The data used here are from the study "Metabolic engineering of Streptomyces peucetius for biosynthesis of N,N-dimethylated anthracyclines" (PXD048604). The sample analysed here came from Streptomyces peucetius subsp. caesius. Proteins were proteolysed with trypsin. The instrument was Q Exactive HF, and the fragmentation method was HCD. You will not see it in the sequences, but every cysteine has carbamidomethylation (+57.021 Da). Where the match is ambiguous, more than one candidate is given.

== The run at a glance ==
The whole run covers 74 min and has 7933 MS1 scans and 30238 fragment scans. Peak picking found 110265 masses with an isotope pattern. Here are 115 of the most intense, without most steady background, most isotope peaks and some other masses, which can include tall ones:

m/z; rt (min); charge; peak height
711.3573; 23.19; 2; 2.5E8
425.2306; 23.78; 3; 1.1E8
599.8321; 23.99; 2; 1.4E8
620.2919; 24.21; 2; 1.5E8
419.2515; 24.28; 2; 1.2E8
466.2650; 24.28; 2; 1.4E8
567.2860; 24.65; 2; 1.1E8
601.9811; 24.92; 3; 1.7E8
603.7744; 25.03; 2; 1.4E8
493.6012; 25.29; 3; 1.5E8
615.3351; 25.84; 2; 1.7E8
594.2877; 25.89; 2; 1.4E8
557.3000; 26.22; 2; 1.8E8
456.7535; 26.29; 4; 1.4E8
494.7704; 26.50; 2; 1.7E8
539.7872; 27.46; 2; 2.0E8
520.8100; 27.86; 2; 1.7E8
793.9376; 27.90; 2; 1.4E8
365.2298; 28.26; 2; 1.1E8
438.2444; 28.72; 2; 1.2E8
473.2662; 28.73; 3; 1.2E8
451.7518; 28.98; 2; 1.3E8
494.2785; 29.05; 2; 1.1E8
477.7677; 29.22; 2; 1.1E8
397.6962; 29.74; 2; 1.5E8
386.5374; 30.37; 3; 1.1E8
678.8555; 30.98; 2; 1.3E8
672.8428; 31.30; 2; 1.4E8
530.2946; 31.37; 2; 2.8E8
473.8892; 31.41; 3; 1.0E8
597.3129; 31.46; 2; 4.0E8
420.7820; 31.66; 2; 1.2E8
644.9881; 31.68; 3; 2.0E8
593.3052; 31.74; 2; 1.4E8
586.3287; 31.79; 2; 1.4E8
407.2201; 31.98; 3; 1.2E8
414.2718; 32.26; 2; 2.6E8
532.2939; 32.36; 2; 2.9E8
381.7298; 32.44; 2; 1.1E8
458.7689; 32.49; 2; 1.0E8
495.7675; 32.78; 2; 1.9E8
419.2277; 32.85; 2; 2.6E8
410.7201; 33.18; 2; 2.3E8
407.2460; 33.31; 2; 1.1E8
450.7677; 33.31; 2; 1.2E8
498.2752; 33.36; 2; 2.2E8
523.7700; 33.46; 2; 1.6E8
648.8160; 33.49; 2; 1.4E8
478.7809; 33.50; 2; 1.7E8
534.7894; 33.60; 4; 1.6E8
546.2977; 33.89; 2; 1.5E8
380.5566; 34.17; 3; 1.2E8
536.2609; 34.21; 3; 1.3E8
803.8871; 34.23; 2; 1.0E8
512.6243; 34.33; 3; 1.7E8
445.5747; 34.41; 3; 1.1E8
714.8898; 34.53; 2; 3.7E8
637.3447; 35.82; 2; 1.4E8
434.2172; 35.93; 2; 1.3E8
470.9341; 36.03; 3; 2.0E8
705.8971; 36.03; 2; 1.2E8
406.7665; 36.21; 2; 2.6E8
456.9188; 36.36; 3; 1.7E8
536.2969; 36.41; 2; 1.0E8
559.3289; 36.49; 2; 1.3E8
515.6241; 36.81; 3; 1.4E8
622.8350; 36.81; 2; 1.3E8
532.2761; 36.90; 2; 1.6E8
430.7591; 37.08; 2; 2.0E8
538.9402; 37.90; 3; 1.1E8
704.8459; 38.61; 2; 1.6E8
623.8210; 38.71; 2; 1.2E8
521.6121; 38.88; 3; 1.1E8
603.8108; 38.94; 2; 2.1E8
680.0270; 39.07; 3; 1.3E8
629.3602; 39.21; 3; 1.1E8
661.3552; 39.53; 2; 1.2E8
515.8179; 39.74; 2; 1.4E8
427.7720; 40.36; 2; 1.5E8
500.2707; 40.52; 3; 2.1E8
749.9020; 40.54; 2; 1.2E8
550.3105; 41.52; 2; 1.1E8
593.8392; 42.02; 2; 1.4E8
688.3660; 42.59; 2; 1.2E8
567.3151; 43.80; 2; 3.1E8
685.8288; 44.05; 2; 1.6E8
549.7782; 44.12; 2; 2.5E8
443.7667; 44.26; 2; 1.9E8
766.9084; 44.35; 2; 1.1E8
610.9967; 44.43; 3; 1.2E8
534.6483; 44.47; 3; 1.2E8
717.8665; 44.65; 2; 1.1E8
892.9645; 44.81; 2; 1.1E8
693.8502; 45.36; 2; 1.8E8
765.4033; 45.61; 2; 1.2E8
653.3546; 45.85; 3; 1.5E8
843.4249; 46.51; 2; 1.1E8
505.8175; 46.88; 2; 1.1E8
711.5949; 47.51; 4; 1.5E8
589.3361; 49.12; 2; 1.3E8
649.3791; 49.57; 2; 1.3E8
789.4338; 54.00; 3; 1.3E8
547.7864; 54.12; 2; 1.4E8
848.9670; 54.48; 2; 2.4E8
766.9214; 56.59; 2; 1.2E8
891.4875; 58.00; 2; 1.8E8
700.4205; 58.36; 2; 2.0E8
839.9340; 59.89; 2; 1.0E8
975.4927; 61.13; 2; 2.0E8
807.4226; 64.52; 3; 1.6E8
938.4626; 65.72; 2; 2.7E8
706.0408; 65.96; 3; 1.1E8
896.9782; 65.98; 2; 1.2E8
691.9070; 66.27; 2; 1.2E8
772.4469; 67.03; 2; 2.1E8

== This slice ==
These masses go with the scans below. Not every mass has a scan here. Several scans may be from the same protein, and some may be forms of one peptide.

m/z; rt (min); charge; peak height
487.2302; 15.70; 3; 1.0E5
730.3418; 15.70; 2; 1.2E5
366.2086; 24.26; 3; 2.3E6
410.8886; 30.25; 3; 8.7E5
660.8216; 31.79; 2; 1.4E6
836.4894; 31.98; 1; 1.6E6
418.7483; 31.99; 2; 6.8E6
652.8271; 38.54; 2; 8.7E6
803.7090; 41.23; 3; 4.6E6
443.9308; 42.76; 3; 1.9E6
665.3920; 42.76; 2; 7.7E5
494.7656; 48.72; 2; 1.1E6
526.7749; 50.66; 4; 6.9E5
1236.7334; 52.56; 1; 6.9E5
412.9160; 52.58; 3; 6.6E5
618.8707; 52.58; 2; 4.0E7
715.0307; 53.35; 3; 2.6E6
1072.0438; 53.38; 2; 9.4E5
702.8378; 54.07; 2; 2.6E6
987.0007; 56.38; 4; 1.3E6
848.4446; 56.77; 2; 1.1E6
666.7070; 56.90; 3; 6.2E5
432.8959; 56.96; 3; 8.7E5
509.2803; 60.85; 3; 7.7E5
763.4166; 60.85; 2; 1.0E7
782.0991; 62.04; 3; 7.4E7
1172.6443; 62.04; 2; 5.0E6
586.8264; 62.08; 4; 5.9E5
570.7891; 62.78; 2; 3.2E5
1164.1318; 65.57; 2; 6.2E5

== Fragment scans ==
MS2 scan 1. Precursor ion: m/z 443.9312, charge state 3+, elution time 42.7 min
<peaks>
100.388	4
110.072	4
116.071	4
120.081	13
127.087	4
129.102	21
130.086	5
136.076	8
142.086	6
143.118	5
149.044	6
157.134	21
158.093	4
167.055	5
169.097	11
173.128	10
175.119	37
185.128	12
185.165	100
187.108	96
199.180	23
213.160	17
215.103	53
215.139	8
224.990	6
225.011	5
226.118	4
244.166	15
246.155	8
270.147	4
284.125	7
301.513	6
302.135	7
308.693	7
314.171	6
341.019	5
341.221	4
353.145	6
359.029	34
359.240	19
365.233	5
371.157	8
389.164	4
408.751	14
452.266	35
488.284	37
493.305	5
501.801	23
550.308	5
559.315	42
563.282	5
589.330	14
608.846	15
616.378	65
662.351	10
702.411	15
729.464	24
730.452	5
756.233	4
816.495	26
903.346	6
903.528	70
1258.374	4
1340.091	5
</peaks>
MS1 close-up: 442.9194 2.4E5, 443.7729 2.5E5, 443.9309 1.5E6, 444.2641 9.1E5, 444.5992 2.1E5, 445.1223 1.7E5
Fragment annotation: 157.134 LA-CO internal, 158.093 y1-NH3, 169.097 VS-H2O internal, 175.119 y1, 185.128 LA internal, 185.165 a2, 187.108 VS internal, 213.160 b2, 215.103 VD internal, 246.155 y2, 284.125 DVS-H2O internal, 302.135 DVS internal, 308.693 y5++, 314.171 VDV internal, 359.240 y3, 365.233 y6++, 389.164 DVSS internal, 408.751 y7++, 452.266 y8++, 488.284 y4, 501.801 y9++, 550.308 y10-H2O++, 559.315 y10++, 608.846 y11++, 616.378 y5, 729.464 y6, 816.495 y7, 903.528 y8
Match: IVDVSSIKELAR (confidence 0.99)

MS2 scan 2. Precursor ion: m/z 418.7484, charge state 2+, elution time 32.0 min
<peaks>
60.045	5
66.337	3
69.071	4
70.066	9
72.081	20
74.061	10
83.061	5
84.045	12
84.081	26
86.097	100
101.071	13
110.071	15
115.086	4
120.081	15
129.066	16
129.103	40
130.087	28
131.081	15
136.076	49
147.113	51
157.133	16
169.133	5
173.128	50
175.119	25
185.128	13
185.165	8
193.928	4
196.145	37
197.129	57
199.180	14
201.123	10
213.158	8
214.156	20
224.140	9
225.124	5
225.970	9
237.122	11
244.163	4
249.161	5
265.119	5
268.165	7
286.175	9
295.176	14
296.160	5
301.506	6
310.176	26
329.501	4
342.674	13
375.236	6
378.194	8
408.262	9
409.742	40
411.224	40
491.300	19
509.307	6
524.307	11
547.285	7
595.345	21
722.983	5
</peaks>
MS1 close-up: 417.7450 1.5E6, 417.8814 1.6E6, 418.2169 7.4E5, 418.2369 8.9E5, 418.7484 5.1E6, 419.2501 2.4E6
Fragment annotation: 74.061 immonium T, 84.045 immonium Q-NH3, 84.081 immonium K-NH3, 86.097 immonium L/I, 101.071 a1, 129.103 y1-H2O, 130.087 y1-NH3, 136.076 immonium Y, 147.113 y1, 157.133 IA-CO internal, 185.128 IA internal, 214.156 a2, 224.140 b2-H2O, 225.124 b2-NH3, 237.122 TY-CO internal, 265.119 TY internal, 268.165 ALT-H2O internal, 286.175 ALT internal, 295.176 b3-H2O, 296.160 b3-NH3, 310.176 y2, 408.262 b4-H2O, 409.742 prec-H2O++, 411.224 y3, 509.307 b5-H2O, 524.307 y4, 595.345 y5
Match: QIALTYK (confidence 0.99)
Protein: DUF4191 domain-containing protein (OGH68_09685, A0ABY6I4H3)

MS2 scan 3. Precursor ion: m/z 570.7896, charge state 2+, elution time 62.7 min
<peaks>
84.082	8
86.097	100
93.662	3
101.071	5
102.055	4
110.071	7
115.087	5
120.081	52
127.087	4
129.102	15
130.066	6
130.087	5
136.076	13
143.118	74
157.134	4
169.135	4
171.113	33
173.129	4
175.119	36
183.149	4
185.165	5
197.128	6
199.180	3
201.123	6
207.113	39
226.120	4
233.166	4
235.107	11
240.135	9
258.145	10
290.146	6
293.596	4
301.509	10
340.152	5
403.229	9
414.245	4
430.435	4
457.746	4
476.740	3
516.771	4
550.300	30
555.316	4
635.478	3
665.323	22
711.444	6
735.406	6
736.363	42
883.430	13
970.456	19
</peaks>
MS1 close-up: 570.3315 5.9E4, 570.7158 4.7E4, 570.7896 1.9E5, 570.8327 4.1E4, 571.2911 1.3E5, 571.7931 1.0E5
Fragment annotation: 86.097 immonium L/I, 120.081 immonium F, 143.118 a2, 171.113 b2, 173.129 LS-CO internal, 175.119 y1, 201.123 LS internal, 207.113 SF-CO internal, 235.107 SF internal, 240.135 b3-H2O, 258.145 b3, 290.146 y2, 403.229 y3, 550.300 y4, 665.323 y5, 736.363 y6, 883.430 y7, 970.456 y8
Match: GLSFADFLDR (confidence 0.99)
Protein: NUDIX domain-containing protein (OGH68_20040, A0ABY6I956)

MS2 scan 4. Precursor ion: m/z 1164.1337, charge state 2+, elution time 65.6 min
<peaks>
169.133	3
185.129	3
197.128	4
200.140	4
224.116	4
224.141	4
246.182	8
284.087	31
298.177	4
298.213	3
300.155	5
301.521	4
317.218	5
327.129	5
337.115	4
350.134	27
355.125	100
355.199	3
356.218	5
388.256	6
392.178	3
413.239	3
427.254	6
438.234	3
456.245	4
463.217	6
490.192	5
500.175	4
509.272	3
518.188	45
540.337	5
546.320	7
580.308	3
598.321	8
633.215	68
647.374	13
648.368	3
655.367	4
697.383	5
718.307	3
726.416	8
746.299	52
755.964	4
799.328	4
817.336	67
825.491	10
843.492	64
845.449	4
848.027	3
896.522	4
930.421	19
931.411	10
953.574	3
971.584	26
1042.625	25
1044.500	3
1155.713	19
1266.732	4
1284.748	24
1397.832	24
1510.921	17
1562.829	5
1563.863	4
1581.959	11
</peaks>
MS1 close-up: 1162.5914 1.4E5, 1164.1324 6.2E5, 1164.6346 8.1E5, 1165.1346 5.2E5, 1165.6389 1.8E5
Fragment annotation: 169.133 PV-CO internal, 185.129 LA internal, 197.128 PV internal, 200.140 AK internal, 246.182 y2, 284.087 b3, 298.177 PVT internal, 298.213 LAL internal, 300.155 DLA internal, 317.218 y3, 327.129 a4, 337.115 b4-H2O, 350.134 AYD internal, 355.125 b4, 355.199 PVTG internal, 356.218 LLE internal, 388.256 y4, 413.239 DLAL internal, 427.254 ALLE internal, 456.245 PVTGT internal, 463.217 AYDL internal, 490.192 a5, 500.175 b5-H2O, 518.188 b5, 546.320 y6, 633.215 b6, 647.374 y7, 718.307 a7, 746.299 b7, 755.964 y15++, 799.328 b8-H2O, 817.336 b8, 825.491 y9-H2O, 843.492 y9, 848.027 y17++, 930.421 b9, 953.574 y10-H2O, 971.584 y10, 1042.625 y11, 1155.713 y12, 1266.732 y13-H2O, 1284.748 y13, 1397.832 y14, 1510.921 y15, 1581.959 y16
Match: GN(-nh3)EAYDLALLELAKPVTGTAAVK (confidence 0.70)

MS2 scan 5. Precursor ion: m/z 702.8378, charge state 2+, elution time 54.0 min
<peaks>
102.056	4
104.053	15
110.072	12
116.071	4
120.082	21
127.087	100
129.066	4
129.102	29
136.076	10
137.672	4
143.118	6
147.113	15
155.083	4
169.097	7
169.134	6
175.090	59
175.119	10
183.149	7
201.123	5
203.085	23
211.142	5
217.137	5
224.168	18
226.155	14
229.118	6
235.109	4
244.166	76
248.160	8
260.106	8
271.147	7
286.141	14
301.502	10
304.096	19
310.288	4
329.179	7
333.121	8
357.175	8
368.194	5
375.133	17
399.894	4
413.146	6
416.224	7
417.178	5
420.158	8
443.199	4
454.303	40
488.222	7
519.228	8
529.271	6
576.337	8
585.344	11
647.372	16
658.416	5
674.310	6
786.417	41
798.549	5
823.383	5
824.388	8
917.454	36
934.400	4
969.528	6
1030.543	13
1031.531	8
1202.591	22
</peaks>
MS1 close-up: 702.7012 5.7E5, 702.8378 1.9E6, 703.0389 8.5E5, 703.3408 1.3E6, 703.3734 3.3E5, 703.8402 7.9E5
Fragment annotation: 104.053 immonium M, 129.102 y1-H2O, 147.113 y1, 175.090 a2, 183.149 PL-CO internal, 201.123 DL-CO internal, 203.085 b2, 211.142 PL internal, 226.155 y2-H2O, 229.118 DL internal, 244.166 y2, 260.106 b3, 286.141 GDL internal, 304.096 MGD internal, 333.121 MSN internal, 375.133 b4, 417.178 MGDL internal, 454.303 y4, 488.222 b5, 585.344 y5, 786.417 y7, 917.454 y8, 1030.543 y9, 1202.591 y11
Match: AMGDLMSNMPLPK (confidence 0.99)
Protein: DUF4191 domain-containing protein (OGH68_09685, A0ABY6I4H3)

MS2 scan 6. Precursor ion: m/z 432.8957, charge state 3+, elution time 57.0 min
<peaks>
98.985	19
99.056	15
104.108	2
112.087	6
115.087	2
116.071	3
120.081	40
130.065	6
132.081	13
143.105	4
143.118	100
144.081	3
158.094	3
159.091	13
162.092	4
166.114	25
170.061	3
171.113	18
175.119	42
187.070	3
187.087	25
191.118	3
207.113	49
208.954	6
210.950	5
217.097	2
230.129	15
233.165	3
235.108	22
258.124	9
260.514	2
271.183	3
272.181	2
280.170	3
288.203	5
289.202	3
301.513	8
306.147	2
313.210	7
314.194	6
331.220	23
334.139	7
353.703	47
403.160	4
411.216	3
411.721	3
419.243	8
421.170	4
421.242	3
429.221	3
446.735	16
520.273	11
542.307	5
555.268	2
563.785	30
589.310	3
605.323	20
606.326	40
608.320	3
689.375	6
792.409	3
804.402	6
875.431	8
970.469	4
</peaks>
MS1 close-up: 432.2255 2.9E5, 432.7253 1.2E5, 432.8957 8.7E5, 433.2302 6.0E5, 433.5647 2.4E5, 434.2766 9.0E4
Fragment annotation: 112.087 immonium R-NH3, 120.081 immonium F, 143.118 a2, 158.094 y1-NH3, 166.114 y2++, 171.113 b2, 175.119 y1, 187.070 AD internal, 207.113 SF-CO internal, 217.097 SF-H2O internal, 235.108 SF internal, 280.170 y4++, 306.147 SFA internal, 313.210 y2-H2O, 314.194 y2-NH3, 331.220 y2, 334.139 FAD internal, 353.703 y5++, 411.216 y6++, 421.170 SFAD internal, 429.221 y3-NH3, 446.735 y7++, 520.273 y8++, 542.307 y4-NH3, 555.268 y9-NH3++, 563.785 y9++, 689.375 y5-NH3, 804.402 y6-NH3, 875.431 y7-NH3
Match: GLSFADFLDRR (confidence 0.99)
Protein: NUDIX domain-containing protein (OGH68_20040, A0ABY6I956)

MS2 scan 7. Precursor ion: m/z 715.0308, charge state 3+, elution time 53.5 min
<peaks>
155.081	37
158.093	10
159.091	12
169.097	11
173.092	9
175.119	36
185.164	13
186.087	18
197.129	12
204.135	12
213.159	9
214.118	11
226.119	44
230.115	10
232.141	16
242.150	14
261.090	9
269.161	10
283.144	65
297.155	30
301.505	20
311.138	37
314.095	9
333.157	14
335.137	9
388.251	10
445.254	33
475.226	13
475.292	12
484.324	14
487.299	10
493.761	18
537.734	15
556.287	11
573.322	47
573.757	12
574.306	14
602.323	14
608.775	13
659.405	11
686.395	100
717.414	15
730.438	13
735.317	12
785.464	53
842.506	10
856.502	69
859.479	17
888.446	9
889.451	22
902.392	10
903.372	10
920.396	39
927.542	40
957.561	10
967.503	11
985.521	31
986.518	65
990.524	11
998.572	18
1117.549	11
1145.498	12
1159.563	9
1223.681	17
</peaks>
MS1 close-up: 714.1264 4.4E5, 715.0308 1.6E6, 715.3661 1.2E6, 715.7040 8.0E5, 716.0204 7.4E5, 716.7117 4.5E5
Fragment annotation: 158.093 y1-NH3, 175.119 y1, 214.118 AAA internal, 226.119 PGA internal, 232.141 y2, 242.150 AAV internal, 297.155 PGAA internal, 333.157 FGQ internal, 445.254 y4, 475.226 b5, 556.287 y5-NH3, 686.395 y6, 735.317 b7, 785.464 y7, 856.502 y8, 902.392 b9-H2O, 903.372 b9-NH3, 920.396 b9, 927.542 y9, 998.572 y10, 1145.498 b12, 1223.681 y13
Match: AAFGQMEGQPGAAAAVLQNVGR (confidence 0.99)
Protein: DUF4191 domain-containing protein (OGH68_09685, A0ABY6I4H3)

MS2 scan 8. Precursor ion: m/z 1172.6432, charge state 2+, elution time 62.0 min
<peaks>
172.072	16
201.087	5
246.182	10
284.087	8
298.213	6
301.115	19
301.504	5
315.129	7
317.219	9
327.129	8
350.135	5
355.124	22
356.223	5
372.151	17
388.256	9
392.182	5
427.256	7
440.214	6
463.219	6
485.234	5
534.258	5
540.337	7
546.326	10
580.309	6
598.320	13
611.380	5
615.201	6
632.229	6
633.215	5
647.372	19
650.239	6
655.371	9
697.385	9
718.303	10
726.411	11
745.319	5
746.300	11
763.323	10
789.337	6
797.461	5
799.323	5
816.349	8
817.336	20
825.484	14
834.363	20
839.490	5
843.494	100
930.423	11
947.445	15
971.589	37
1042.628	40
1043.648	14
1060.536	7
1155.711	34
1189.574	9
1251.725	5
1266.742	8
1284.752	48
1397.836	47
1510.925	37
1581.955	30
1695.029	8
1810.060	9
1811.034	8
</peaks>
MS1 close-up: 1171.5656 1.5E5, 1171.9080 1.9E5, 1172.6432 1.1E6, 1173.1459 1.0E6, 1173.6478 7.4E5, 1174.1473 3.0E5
Fragment annotation: 172.072 b2, 201.087 EA internal, 246.182 y2, 284.087 b3-NH3, 298.213 LAL internal, 301.115 b3, 315.129 NEA internal, 317.219 y3, 350.135 AYD internal, 355.124 b4-NH3, 372.151 b4, 388.256 y4, 392.182 YDL internal, 427.256 ALLE internal, 463.219 AYDL internal, 546.326 y6, 632.229 b6-H2O, 633.215 b6-NH3, 647.372 y7, 650.239 b6, 745.319 b7-H2O, 746.300 b7-NH3, 763.323 b7, 816.349 b8-H2O, 817.336 b8-NH3, 825.484 y9-H2O, 834.363 b8, 843.494 y9, 930.423 b9-NH3, 947.445 b9, 971.589 y10, 1042.628 y11, 1060.536 b10, 1155.711 y12, 1189.574 b11, 1266.742 y13-H2O, 1284.752 y13, 1397.836 y14, 1510.925 y15, 1581.955 y16, 1695.029 y17, 1810.060 y18
Match: GNEAYDLALLELAKPVTGTAAVK (confidence 0.99)

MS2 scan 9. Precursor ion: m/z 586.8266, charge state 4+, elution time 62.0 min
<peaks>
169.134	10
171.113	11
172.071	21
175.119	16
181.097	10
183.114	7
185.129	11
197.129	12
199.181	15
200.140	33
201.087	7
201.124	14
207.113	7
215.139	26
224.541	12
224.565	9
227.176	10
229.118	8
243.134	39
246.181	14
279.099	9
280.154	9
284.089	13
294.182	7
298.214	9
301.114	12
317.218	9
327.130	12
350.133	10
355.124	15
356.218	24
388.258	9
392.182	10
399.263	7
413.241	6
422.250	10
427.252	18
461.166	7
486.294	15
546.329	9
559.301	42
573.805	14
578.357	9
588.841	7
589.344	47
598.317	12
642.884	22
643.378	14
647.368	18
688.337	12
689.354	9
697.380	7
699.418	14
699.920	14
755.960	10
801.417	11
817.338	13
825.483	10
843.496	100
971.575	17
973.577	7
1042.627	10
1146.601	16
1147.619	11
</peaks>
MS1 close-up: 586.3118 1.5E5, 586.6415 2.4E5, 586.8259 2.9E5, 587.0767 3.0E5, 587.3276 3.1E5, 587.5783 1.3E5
Same neutral mass as scan 8, at another charge and at about the same time. Shared peaks include that scan's y2, y3, y4, y6, y7, y9, y10 and y11.
Fragment annotation: 172.071 b2, 246.181 y2, 284.089 b3-NH3, 298.214 LAL internal, 301.114 b3, 317.218 y3, 350.133 AYD internal, 355.124 b4-NH3, 356.218 LLE internal, 388.258 y4, 392.182 YDL internal, 413.241 y9-H2O++, 422.250 y9++, 427.252 ALLE internal, 486.294 y10++, 546.329 y6, 578.357 y12++, 642.884 y13++, 647.368 y7, 699.418 y14++, 699.920 y14++ isotope, 755.960 y15++, 817.338 b8-NH3, 825.483 y9-H2O, 843.496 y9, 971.575 y10, 1042.627 y11
Match: GNEAYDLALLELAKPVTGTAAVK (confidence 0.99)

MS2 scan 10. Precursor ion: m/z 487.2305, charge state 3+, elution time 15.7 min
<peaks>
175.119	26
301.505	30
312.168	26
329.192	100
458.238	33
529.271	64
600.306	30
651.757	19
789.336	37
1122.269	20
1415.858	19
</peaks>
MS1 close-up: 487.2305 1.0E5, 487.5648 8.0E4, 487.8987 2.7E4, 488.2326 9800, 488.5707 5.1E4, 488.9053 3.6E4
Fragment annotation: 175.119 y1, 312.168 y3-NH3, 329.192 y3, 458.238 y4, 529.271 y5, 600.306 y6, 789.336 b8
Match: KANSDSADAAAEPGR (confidence 0.90)
Protein: DUF4191 domain-containing protein (OGH68_09685, A0ABY6I4H3)

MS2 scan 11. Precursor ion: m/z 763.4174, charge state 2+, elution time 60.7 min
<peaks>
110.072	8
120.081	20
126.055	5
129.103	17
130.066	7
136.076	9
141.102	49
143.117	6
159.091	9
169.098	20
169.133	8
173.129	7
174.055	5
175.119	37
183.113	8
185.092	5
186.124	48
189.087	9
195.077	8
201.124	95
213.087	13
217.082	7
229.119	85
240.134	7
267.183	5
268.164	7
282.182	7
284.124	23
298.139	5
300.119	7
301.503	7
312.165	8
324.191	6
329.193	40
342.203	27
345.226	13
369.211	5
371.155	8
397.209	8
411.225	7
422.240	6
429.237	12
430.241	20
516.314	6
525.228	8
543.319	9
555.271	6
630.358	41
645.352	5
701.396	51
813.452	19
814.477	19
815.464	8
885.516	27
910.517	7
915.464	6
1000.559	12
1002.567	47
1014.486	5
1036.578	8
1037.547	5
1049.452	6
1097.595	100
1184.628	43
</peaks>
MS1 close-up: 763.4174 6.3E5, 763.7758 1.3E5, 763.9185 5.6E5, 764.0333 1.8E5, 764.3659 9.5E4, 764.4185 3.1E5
Fragment annotation: 175.119 y1, 185.092 SP internal, 201.124 a2, 213.087 PD internal, 229.119 b2, 284.124 PDA internal, 300.119 SPD internal, 312.165 y3-NH3, 324.191 b3-H2O, 329.193 y3, 342.203 b3, 369.211 LTPG internal, 371.155 SPDA internal, 397.209 PDAL internal, 411.225 b4-H2O, 429.237 b4, 430.241 y4, 630.358 y6, 701.396 y7, 814.477 y8, 885.516 y9, 1097.595 y11, 1184.628 y12
Match: DLLSPDALASLTPGR (confidence 0.99)

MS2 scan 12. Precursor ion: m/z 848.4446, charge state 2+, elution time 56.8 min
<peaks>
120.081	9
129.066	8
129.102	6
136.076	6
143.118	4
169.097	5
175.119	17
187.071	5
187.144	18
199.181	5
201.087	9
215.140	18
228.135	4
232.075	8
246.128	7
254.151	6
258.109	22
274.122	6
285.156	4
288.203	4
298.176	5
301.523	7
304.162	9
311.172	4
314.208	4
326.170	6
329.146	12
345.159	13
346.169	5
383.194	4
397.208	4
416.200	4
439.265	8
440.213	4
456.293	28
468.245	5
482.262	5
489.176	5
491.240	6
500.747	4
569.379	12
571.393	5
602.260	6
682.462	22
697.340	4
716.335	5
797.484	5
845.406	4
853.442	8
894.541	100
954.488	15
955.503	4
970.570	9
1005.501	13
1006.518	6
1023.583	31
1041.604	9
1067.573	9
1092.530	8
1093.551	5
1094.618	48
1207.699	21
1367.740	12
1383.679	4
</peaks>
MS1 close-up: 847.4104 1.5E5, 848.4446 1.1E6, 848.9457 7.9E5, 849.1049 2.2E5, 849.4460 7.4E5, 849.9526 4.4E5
Fragment annotation: 129.066 b2, 169.097 PA internal, 175.119 y1, 187.071 GE internal, 201.087 EA internal, 232.075 AC internal, 246.128 CL-CO internal, 258.109 b3, 274.122 CL internal, 288.203 y2, 326.170 PDI internal, 329.146 b4, 345.159 ACL internal, 439.265 y4-NH3, 456.293 y4, 489.176 b5, 569.379 y5, 602.260 b6, 682.462 y6, 797.484 y7, 894.541 y8, 1023.583 y9, 1094.618 y10, 1207.699 y11, 1367.740 y12
Match: AGEACLAEPDILPALR (confidence 0.99)
Likely interfering peptide: TLVANMITGVTQGYTK (2+), giving 215.140 b2, 314.208 b3, 468.245 y4, 853.442 y8, 954.488 y9, 1067.573 y10

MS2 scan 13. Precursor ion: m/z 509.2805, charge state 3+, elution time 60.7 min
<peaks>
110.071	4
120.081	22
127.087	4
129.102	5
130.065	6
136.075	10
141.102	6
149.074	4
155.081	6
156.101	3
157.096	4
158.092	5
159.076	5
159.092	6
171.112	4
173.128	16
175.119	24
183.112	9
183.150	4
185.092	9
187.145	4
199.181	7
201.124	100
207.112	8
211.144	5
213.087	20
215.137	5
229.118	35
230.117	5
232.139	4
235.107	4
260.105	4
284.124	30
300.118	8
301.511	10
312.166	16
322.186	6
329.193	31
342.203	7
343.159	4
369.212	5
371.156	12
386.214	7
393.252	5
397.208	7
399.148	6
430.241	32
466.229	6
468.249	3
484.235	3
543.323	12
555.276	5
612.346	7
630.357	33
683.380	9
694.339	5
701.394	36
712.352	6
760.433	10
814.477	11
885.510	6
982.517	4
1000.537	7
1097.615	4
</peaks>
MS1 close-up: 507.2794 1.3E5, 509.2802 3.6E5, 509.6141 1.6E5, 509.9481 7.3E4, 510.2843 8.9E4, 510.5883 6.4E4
The same neutral mass as scan 11, at another charge and at about the same time. Shared peaks include that scan's b3, y1, y3, y4, y6, y7, y8 and y9.
Fragment annotation: 127.087 PG-CO internal, 155.081 PG internal, 157.096 SP-CO internal, 158.092 y1-NH3, 159.076 AS internal, 175.119 y1, 185.092 SP internal, 187.145 LT-CO internal, 201.124 a2, 207.112 y4-NH3++, 213.087 PD internal, 215.137 LT internal, 229.118 b2, 232.139 y2, 284.124 PDA internal, 300.118 SPD internal, 312.166 y3-NH3, 329.193 y3, 342.203 b3, 369.212 LTPG internal, 371.156 SPDA internal, 397.208 PDAL internal, 430.241 y4, 468.249 PDALA internal, 543.323 y5, 555.276 PDALAS internal, 612.346 y6-H2O, 630.357 y6, 683.380 y7-H2O, 694.339 b7-H2O, 701.394 y7, 712.352 b7, 814.477 y8, 885.510 y9, 1000.537 y10
Match: DLLSPDALASLTPGR (confidence 0.99)

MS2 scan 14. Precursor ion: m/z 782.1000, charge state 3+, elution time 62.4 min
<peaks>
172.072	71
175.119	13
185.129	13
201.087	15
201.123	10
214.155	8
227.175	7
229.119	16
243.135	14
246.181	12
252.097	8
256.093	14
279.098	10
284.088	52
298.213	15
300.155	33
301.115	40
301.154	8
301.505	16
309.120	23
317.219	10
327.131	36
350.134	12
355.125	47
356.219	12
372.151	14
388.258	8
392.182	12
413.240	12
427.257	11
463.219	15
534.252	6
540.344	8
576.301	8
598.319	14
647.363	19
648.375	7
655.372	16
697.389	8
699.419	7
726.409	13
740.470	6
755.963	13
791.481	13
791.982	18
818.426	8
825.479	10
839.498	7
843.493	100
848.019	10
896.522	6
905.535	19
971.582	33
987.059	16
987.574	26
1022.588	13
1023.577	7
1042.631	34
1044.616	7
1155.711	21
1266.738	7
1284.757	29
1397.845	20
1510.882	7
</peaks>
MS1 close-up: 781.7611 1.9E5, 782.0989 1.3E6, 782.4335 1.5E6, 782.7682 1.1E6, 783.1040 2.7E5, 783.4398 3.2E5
The same neutral mass as scan 9, in a different charge state and at about the same time. Shared peaks include scan 9's y3, y4, y7, y9, y10, y11, y14++ and y15++.
Fragment annotation: 172.072 b2, 185.129 LA internal, 201.087 EA internal, 201.123 VT internal, 227.175 LL internal, 229.119 DL internal, 243.135 LE internal, 246.181 y2, 279.098 YD internal, 284.088 b3-NH3, 298.213 LAL internal, 300.155 DLA internal, 301.115 b3, 317.219 y3, 350.134 AYD internal, 355.125 b4-NH3, 356.219 LLE internal, 372.151 b4, 388.258 y4, 392.182 YDL internal, 413.240 y9-H2O++, 427.257 ALLE internal, 463.219 AYDL internal, 647.363 y7, 699.419 y14++, 755.963 y15++, 791.481 y16++, 791.982 y16++ isotope, 825.479 y9-H2O, 839.498 y17-NH3++, 843.493 y9, 848.019 y17++, 896.522 y18-H2O++, 905.535 y18++, 971.582 y10, 987.059 y19++, 1022.588 y20++, 1042.631 y11, 1155.711 y12, 1266.738 y13-H2O, 1284.757 y13, 1397.845 y14
Match: GNEAYDLALLELAKPVTGTAAVK (confidence 0.99)

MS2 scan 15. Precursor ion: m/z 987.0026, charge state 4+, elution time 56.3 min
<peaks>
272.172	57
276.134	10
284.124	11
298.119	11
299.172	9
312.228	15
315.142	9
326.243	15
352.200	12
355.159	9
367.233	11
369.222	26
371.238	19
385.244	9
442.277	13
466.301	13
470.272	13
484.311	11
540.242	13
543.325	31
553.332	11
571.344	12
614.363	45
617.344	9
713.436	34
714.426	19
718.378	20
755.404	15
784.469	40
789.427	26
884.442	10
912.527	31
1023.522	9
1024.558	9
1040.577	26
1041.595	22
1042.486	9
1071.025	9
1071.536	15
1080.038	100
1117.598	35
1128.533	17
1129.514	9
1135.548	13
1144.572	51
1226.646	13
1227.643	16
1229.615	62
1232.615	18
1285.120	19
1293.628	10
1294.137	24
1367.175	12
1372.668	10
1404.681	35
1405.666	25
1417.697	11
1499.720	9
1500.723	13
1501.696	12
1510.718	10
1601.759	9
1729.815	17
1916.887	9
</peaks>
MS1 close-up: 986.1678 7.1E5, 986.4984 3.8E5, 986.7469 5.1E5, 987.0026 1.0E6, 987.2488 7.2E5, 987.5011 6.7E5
Fragment annotation: 272.172 y2, 276.134 FQ internal, 284.124 PDA internal, 299.172 QGI internal, 312.228 b3, 352.200 y3-NH3, 355.159 PDAA internal, 369.222 y3, 371.238 TIR internal, 442.277 ATIR internal, 466.301 b5-H2O, 470.272 y4, 484.311 b5, 540.242 PDAAGQ internal, 553.332 b6-H2O, 571.344 b6, 617.344 y5, 718.378 y6, 789.427 y7, 1071.025 y21-H2O++, 1071.536 y21-NH3++, 1080.038 y21++, 1117.598 y11, 1135.548 y22-H2O++, 1144.572 y22++, 1229.615 y24++, 1232.615 y12, 1285.120 y25-NH3++, 1293.628 y25++, 1294.137 y25++ isotope, 1367.175 y26++, 1404.681 y14, 1405.666 b28-NH3++, 1417.697 y27++, 1501.696 y15-H2O
Match: IVVTASPDAAGQTFQGIEPTATIRN(deam)GDDGSAIATFTPPR isolated at M+1 (confidence 0.90)

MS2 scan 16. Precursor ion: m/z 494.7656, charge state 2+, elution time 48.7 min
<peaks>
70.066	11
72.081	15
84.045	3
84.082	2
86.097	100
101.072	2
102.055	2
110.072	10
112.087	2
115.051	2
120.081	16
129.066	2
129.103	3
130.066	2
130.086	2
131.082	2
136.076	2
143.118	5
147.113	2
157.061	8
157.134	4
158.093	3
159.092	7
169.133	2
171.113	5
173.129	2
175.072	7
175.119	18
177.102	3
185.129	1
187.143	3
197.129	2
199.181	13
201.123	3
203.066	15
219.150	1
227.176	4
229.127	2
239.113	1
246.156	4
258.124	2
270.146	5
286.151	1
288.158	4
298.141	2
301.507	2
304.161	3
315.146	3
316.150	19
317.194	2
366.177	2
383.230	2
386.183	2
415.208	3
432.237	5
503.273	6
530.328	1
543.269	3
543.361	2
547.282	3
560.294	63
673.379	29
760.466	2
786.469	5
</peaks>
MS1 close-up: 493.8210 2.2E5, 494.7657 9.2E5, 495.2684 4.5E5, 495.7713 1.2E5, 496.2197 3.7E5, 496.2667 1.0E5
Fragment annotation: 86.097 immonium L/I, 101.072 GA-CO internal, 112.087 immonium R-NH3, 129.066 GA internal, 143.118 LG-CO internal, 158.093 y1-NH3, 159.092 immonium W, 171.113 LG internal, 175.072 a2, 175.119 y1, 199.181 LL-CO internal, 203.066 b2, 227.176 LL internal, 229.127 y2-NH3, 246.156 y2, 258.124 AW internal, 288.158 a3, 298.141 b3-H2O, 315.146 GAW internal, 316.150 b3, 386.183 GAWA internal, 415.208 y3-NH3, 432.237 y3, 503.273 y4, 543.269 y5-NH3, 560.294 y5, 673.379 y6, 786.469 y7
Match: SDLLGAWAR (confidence 0.99)
Protein: NUDIX domain-containing protein (OGH68_20040, A0ABY6I956)

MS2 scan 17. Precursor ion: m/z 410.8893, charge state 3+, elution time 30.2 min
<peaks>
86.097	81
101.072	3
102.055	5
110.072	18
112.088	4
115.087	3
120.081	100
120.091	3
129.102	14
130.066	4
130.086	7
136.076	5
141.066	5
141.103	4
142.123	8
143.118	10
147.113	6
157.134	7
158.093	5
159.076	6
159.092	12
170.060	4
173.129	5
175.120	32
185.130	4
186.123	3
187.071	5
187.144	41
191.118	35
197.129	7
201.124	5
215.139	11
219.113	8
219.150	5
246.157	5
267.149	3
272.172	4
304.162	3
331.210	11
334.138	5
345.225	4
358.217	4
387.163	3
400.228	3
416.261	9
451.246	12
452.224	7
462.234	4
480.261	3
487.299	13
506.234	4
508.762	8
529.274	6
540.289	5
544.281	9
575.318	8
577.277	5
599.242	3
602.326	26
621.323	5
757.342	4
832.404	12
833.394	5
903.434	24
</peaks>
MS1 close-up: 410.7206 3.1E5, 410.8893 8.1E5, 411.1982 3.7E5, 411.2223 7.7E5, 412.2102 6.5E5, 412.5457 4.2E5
Fragment annotation: none
Match: not identified

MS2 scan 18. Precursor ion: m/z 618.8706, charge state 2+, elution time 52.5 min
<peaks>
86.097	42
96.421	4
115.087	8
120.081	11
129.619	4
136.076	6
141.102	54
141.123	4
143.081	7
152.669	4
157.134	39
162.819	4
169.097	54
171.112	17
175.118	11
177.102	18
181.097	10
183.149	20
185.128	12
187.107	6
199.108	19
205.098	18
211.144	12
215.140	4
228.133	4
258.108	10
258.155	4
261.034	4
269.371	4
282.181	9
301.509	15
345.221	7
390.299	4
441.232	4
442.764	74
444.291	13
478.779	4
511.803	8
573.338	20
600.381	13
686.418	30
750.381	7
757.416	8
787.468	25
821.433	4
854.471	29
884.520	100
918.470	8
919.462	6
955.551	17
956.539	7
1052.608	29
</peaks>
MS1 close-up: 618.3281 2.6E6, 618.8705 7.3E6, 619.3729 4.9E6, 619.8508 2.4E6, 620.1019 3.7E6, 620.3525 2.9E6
Fragment annotation: 86.097 immonium L/I, 141.102 PA-CO internal, 157.134 a2, 169.097 PA internal, 171.112 LG internal, 175.118 y1, 181.097 PT-H2O internal, 183.149 LP-CO internal, 185.128 b2, 199.108 PT internal, 211.144 LP internal, 215.140 TL internal, 282.181 b3, 345.221 y3, 441.232 PTLE internal, 442.764 y8++, 444.291 y4, 573.338 y5, 686.418 y6, 787.468 y7, 884.520 y8, 955.551 y9, 1052.608 y10
Match: ALPAPTLEVLGR (confidence 0.99)

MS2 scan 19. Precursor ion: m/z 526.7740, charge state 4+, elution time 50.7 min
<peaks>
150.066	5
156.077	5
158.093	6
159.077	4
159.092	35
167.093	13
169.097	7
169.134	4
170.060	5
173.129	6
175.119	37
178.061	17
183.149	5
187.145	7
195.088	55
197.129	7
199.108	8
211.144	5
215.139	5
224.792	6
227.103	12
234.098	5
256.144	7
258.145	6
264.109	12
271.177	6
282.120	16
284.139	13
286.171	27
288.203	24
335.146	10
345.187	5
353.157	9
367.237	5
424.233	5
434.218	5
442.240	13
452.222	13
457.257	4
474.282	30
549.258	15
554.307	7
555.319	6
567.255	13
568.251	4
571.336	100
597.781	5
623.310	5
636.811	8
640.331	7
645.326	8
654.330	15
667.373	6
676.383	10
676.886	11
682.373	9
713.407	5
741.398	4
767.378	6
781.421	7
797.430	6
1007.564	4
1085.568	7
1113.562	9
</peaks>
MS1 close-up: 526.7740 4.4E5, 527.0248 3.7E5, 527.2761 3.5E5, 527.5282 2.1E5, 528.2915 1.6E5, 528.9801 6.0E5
Fragment annotation: 158.093 y1-NH3, 159.077 SA internal, 159.092 immonium W, 167.093 a2, 175.119 y1, 183.149 PL-CO internal, 195.088 b2, 199.108 PE-CO internal, 211.144 PL internal, 227.103 PE internal, 256.144 PW-CO internal, 258.145 SAV internal, 264.109 b3-H2O, 271.177 y2-NH3, 282.120 b3, 284.139 PW internal, 286.171 y4++, 288.203 y2, 335.146 b4-H2O, 345.187 STR internal, 353.157 b4, 424.233 a5, 434.218 b5-H2O, 442.240 STRP internal, 452.222 b5, 457.257 y3-NH3, 474.282 y3, 549.258 b10++, 554.307 y4-NH3, 567.255 b6, 571.336 y4, 597.781 b11++, 645.326 b12-H2O++, 654.330 b12++, 667.373 y11-H2O++, 676.383 y11++, 676.886 y11++ isotope, 682.373 y5-H2O, 767.378 b14++, 797.430 y6, 1007.564 y8
Match: GHSAVDWSTRPLPEPWLR (confidence 0.99)

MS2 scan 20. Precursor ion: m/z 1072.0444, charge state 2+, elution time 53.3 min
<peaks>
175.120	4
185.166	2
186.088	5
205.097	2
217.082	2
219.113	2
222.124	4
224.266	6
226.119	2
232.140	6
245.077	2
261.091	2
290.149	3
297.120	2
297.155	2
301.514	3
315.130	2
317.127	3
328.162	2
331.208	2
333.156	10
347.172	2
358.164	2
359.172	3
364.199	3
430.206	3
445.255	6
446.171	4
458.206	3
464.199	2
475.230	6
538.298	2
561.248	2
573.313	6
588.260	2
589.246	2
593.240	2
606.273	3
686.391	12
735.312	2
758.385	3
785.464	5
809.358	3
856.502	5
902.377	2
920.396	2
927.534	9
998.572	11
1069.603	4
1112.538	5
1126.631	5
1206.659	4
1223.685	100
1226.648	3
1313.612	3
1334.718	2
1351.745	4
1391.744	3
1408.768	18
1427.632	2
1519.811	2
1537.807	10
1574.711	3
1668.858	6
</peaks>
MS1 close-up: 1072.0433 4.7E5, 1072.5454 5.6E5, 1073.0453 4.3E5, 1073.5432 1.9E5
Same neutral mass as scan 7, at another charge and at about the same time. Shared peaks include scan 7's y2, y4, y6, y7, y8, y9, y10 and y13.
Fragment annotation: 175.120 y1, 186.088 GQ internal, 205.097 FG internal, 219.113 AF internal, 226.119 QP internal, 232.140 y2, 261.091 ME internal, 290.149 b3, 297.120 EGQ-H2O internal, 297.155 PGAA internal, 315.130 EGQ internal, 317.127 GQM internal, 331.208 y3, 333.156 FGQ internal, 347.172 b4, 445.255 y4, 446.171 GQME internal, 458.206 b5-NH3, 464.199 FGQM internal, 475.230 b5, 573.313 y5, 588.260 b6-H2O, 589.246 b6-NH3, 606.273 b6, 686.391 y6, 735.312 b7, 785.464 y7, 856.502 y8, 902.377 b9-H2O, 920.396 b9, 927.534 y9, 998.572 y10, 1069.603 y11, 1126.631 y12, 1206.659 y13-NH3, 1223.685 y13, 1334.718 y14-NH3, 1351.745 y14, 1391.744 y15-NH3, 1408.768 y15, 1519.811 y16-H2O, 1537.807 y16, 1668.858 y17
Match: AAFGQMEGQPGAAAAVLQNVGR (confidence 0.99)
Protein: DUF4191 domain-containing protein (OGH68_09685, A0ABY6I4H3)

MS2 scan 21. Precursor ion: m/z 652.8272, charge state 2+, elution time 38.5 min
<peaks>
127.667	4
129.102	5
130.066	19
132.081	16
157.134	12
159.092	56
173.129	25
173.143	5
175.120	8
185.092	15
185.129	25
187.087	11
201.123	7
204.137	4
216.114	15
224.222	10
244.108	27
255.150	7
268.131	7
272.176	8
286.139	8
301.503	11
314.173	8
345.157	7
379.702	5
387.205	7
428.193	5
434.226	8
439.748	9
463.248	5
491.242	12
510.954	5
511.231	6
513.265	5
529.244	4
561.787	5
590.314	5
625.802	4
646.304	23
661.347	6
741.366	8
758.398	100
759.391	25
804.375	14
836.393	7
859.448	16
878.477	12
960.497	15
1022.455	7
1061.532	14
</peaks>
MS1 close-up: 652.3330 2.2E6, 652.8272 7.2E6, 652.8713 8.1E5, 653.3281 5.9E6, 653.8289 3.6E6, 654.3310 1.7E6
Fragment annotation: 159.092 immonium W, 175.120 y1, 216.114 a2, 244.108 b2, 345.157 b3, 379.702 y7++, 428.193 b4-H2O, 491.242 y4, 529.244 b5-H2O, 590.314 y5, 661.347 y6, 741.366 y7-NH3, 758.398 y7, 859.448 y8, 960.497 y9, 1061.532 y10
Match: GWTTTPAVAMNR (confidence 0.99)
Protein: DUF4191 domain-containing protein (OGH68_09685, A0ABY6I4H3)

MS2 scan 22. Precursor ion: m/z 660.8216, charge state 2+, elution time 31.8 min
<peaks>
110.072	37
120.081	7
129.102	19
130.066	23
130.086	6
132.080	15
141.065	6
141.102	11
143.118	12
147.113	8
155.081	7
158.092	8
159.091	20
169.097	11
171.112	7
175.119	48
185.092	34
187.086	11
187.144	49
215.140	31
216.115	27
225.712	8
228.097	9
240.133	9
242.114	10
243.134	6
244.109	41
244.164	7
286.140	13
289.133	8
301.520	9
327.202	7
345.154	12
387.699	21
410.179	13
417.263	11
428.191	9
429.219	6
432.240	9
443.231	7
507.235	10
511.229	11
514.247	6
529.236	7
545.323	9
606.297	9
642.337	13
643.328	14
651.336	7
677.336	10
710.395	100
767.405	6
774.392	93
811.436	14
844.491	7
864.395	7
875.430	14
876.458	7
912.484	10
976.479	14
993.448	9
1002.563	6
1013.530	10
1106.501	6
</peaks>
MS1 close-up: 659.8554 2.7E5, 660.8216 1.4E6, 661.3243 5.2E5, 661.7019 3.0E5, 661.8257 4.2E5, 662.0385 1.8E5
Relative to scan 21, this peptide measures about 15.99 Da heavier. Shared peaks include scan 21's b2, b3 and y1. Shifted by that mass, divided by the ion's charge: that scan's y4 to 507.235, y5 to 606.297, y6 to 677.336, y7 to 774.392, y7++ to 387.699.
Fragment annotation: 158.092 y1-NH3, 159.091 immonium W, 175.119 y1, 216.115 a2, 244.109 b2, 345.154 b3, 387.699 y7++, 428.191 b4-H2O, 429.219 y8-H2O++, 443.231 y4-CH4SO, 507.235 y4, 529.236 b5-H2O, 606.297 y5, 677.336 y6, 710.395 y7-CH4SO, 774.392 y7, 811.436 y8-CH4SO, 875.430 y8, 912.484 y9-CH4SO, 976.479 y9, 1013.530 y10-CH4SO
Match: GWTTTPAVAM(ox)NR (confidence 0.99)
Protein: DUF4191 domain-containing protein (OGH68_09685, A0ABY6I4H3)

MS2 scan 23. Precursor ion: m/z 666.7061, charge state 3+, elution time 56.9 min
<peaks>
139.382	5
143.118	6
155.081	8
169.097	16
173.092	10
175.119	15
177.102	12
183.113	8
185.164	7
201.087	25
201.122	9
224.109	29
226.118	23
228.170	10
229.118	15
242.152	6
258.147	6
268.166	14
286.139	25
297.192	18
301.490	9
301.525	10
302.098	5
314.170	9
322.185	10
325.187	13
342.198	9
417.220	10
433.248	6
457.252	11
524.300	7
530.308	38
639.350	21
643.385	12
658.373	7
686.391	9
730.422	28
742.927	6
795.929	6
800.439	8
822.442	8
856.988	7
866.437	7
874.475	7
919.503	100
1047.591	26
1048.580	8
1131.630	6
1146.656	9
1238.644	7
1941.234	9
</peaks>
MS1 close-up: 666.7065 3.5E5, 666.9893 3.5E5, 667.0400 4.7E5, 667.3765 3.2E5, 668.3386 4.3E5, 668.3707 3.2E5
Fragment annotation: 175.119 y1, 226.118 GPA internal, 258.147 a3, 268.166 LGP internal, 286.139 b3, 325.187 GPAV internal, 524.300 y10++, 686.391 y14++, 742.927 y15++, 800.439 y16++, 822.442 y8, 856.988 y17++, 919.503 y9, 1047.591 y10, 1146.656 y11
Match: GDILDLGPAVKPFAATASVR (confidence 0.90)
Likely interfering peptide: AELFYDDDADLSIIQNR (3+), giving 201.087 b2, 314.170 b3, 417.220 y3, 643.385 y5, 730.422 y6

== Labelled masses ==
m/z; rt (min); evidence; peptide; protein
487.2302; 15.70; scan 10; KANSDSADAAAEPGR; DUF4191 domain-containing protein (A0ABY6I4H3)
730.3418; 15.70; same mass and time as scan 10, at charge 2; KANSDSADAAAEPGR; DUF4191 domain-containing protein (A0ABY6I4H3)
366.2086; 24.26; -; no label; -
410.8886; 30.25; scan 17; no label; -
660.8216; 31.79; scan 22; GWTTTPAVAM(ox)NR; DUF4191 domain-containing protein (A0ABY6I4H3)
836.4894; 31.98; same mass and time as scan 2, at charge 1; QIALTYK; DUF4191 domain-containing protein (A0ABY6I4H3)
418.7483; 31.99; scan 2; QIALTYK; DUF4191 domain-containing protein (A0ABY6I4H3)
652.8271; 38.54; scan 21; GWTTTPAVAMNR; DUF4191 domain-containing protein (A0ABY6I4H3)
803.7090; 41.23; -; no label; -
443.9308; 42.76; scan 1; IVDVSSIKELAR; -
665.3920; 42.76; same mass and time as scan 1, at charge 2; IVDVSSIKELAR; -
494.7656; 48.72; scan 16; SDLLGAWAR; NUDIX domain-containing protein (A0ABY6I956)
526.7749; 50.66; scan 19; GHSAVDWSTRPLPEPWLR; -
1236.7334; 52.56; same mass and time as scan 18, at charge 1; ALPAPTLEVLGR; -
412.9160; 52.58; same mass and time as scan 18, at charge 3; ALPAPTLEVLGR; -
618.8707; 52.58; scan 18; ALPAPTLEVLGR; -
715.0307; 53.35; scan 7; AAFGQMEGQPGAAAAVLQNVGR; DUF4191 domain-containing protein (A0ABY6I4H3)
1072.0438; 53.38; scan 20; AAFGQMEGQPGAAAAVLQNVGR; DUF4191 domain-containing protein (A0ABY6I4H3)
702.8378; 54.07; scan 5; AMGDLMSNMPLPK; DUF4191 domain-containing protein (A0ABY6I4H3)
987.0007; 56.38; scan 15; IVVTASPDAAGQTFQGIEPTATIRN(deam)GDDGSAIATFTPPR isolated at M+1; -
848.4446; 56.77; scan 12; AGEACLAEPDILPALR; -
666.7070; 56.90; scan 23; GDILDLGPAVKPFAATASVR; -
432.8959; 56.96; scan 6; GLSFADFLDRR; NUDIX domain-containing protein (A0ABY6I956)
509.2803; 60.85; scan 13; DLLSPDALASLTPGR; -
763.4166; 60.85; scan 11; DLLSPDALASLTPGR; -
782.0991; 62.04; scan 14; GNEAYDLALLELAKPVTGTAAVK; -
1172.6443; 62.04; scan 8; GNEAYDLALLELAKPVTGTAAVK; -
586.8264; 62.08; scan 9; GNEAYDLALLELAKPVTGTAAVK; -
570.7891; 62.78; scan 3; GLSFADFLDR; NUDIX domain-containing protein (A0ABY6I956)
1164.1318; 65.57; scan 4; GN(-nh3)EAYDLALLELAKPVTGTAAVK (uncertain); -

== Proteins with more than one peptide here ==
- Scans 2, 5, 7, 10, 20, 21 and 22: 5 peptides of DUF4191 domain-containing protein (OGH68_09685, A0ABY6I4H3). These scans cover residues 4-18, 21-27, 87-120 and 207-219 of its 235 residues.
- Scans 3, 6 and 16: 3 peptides of NUDIX domain-containing protein (OGH68_20040, A0ABY6I956). These scans cover residues 146-156 and 162-170 of its 288 residues.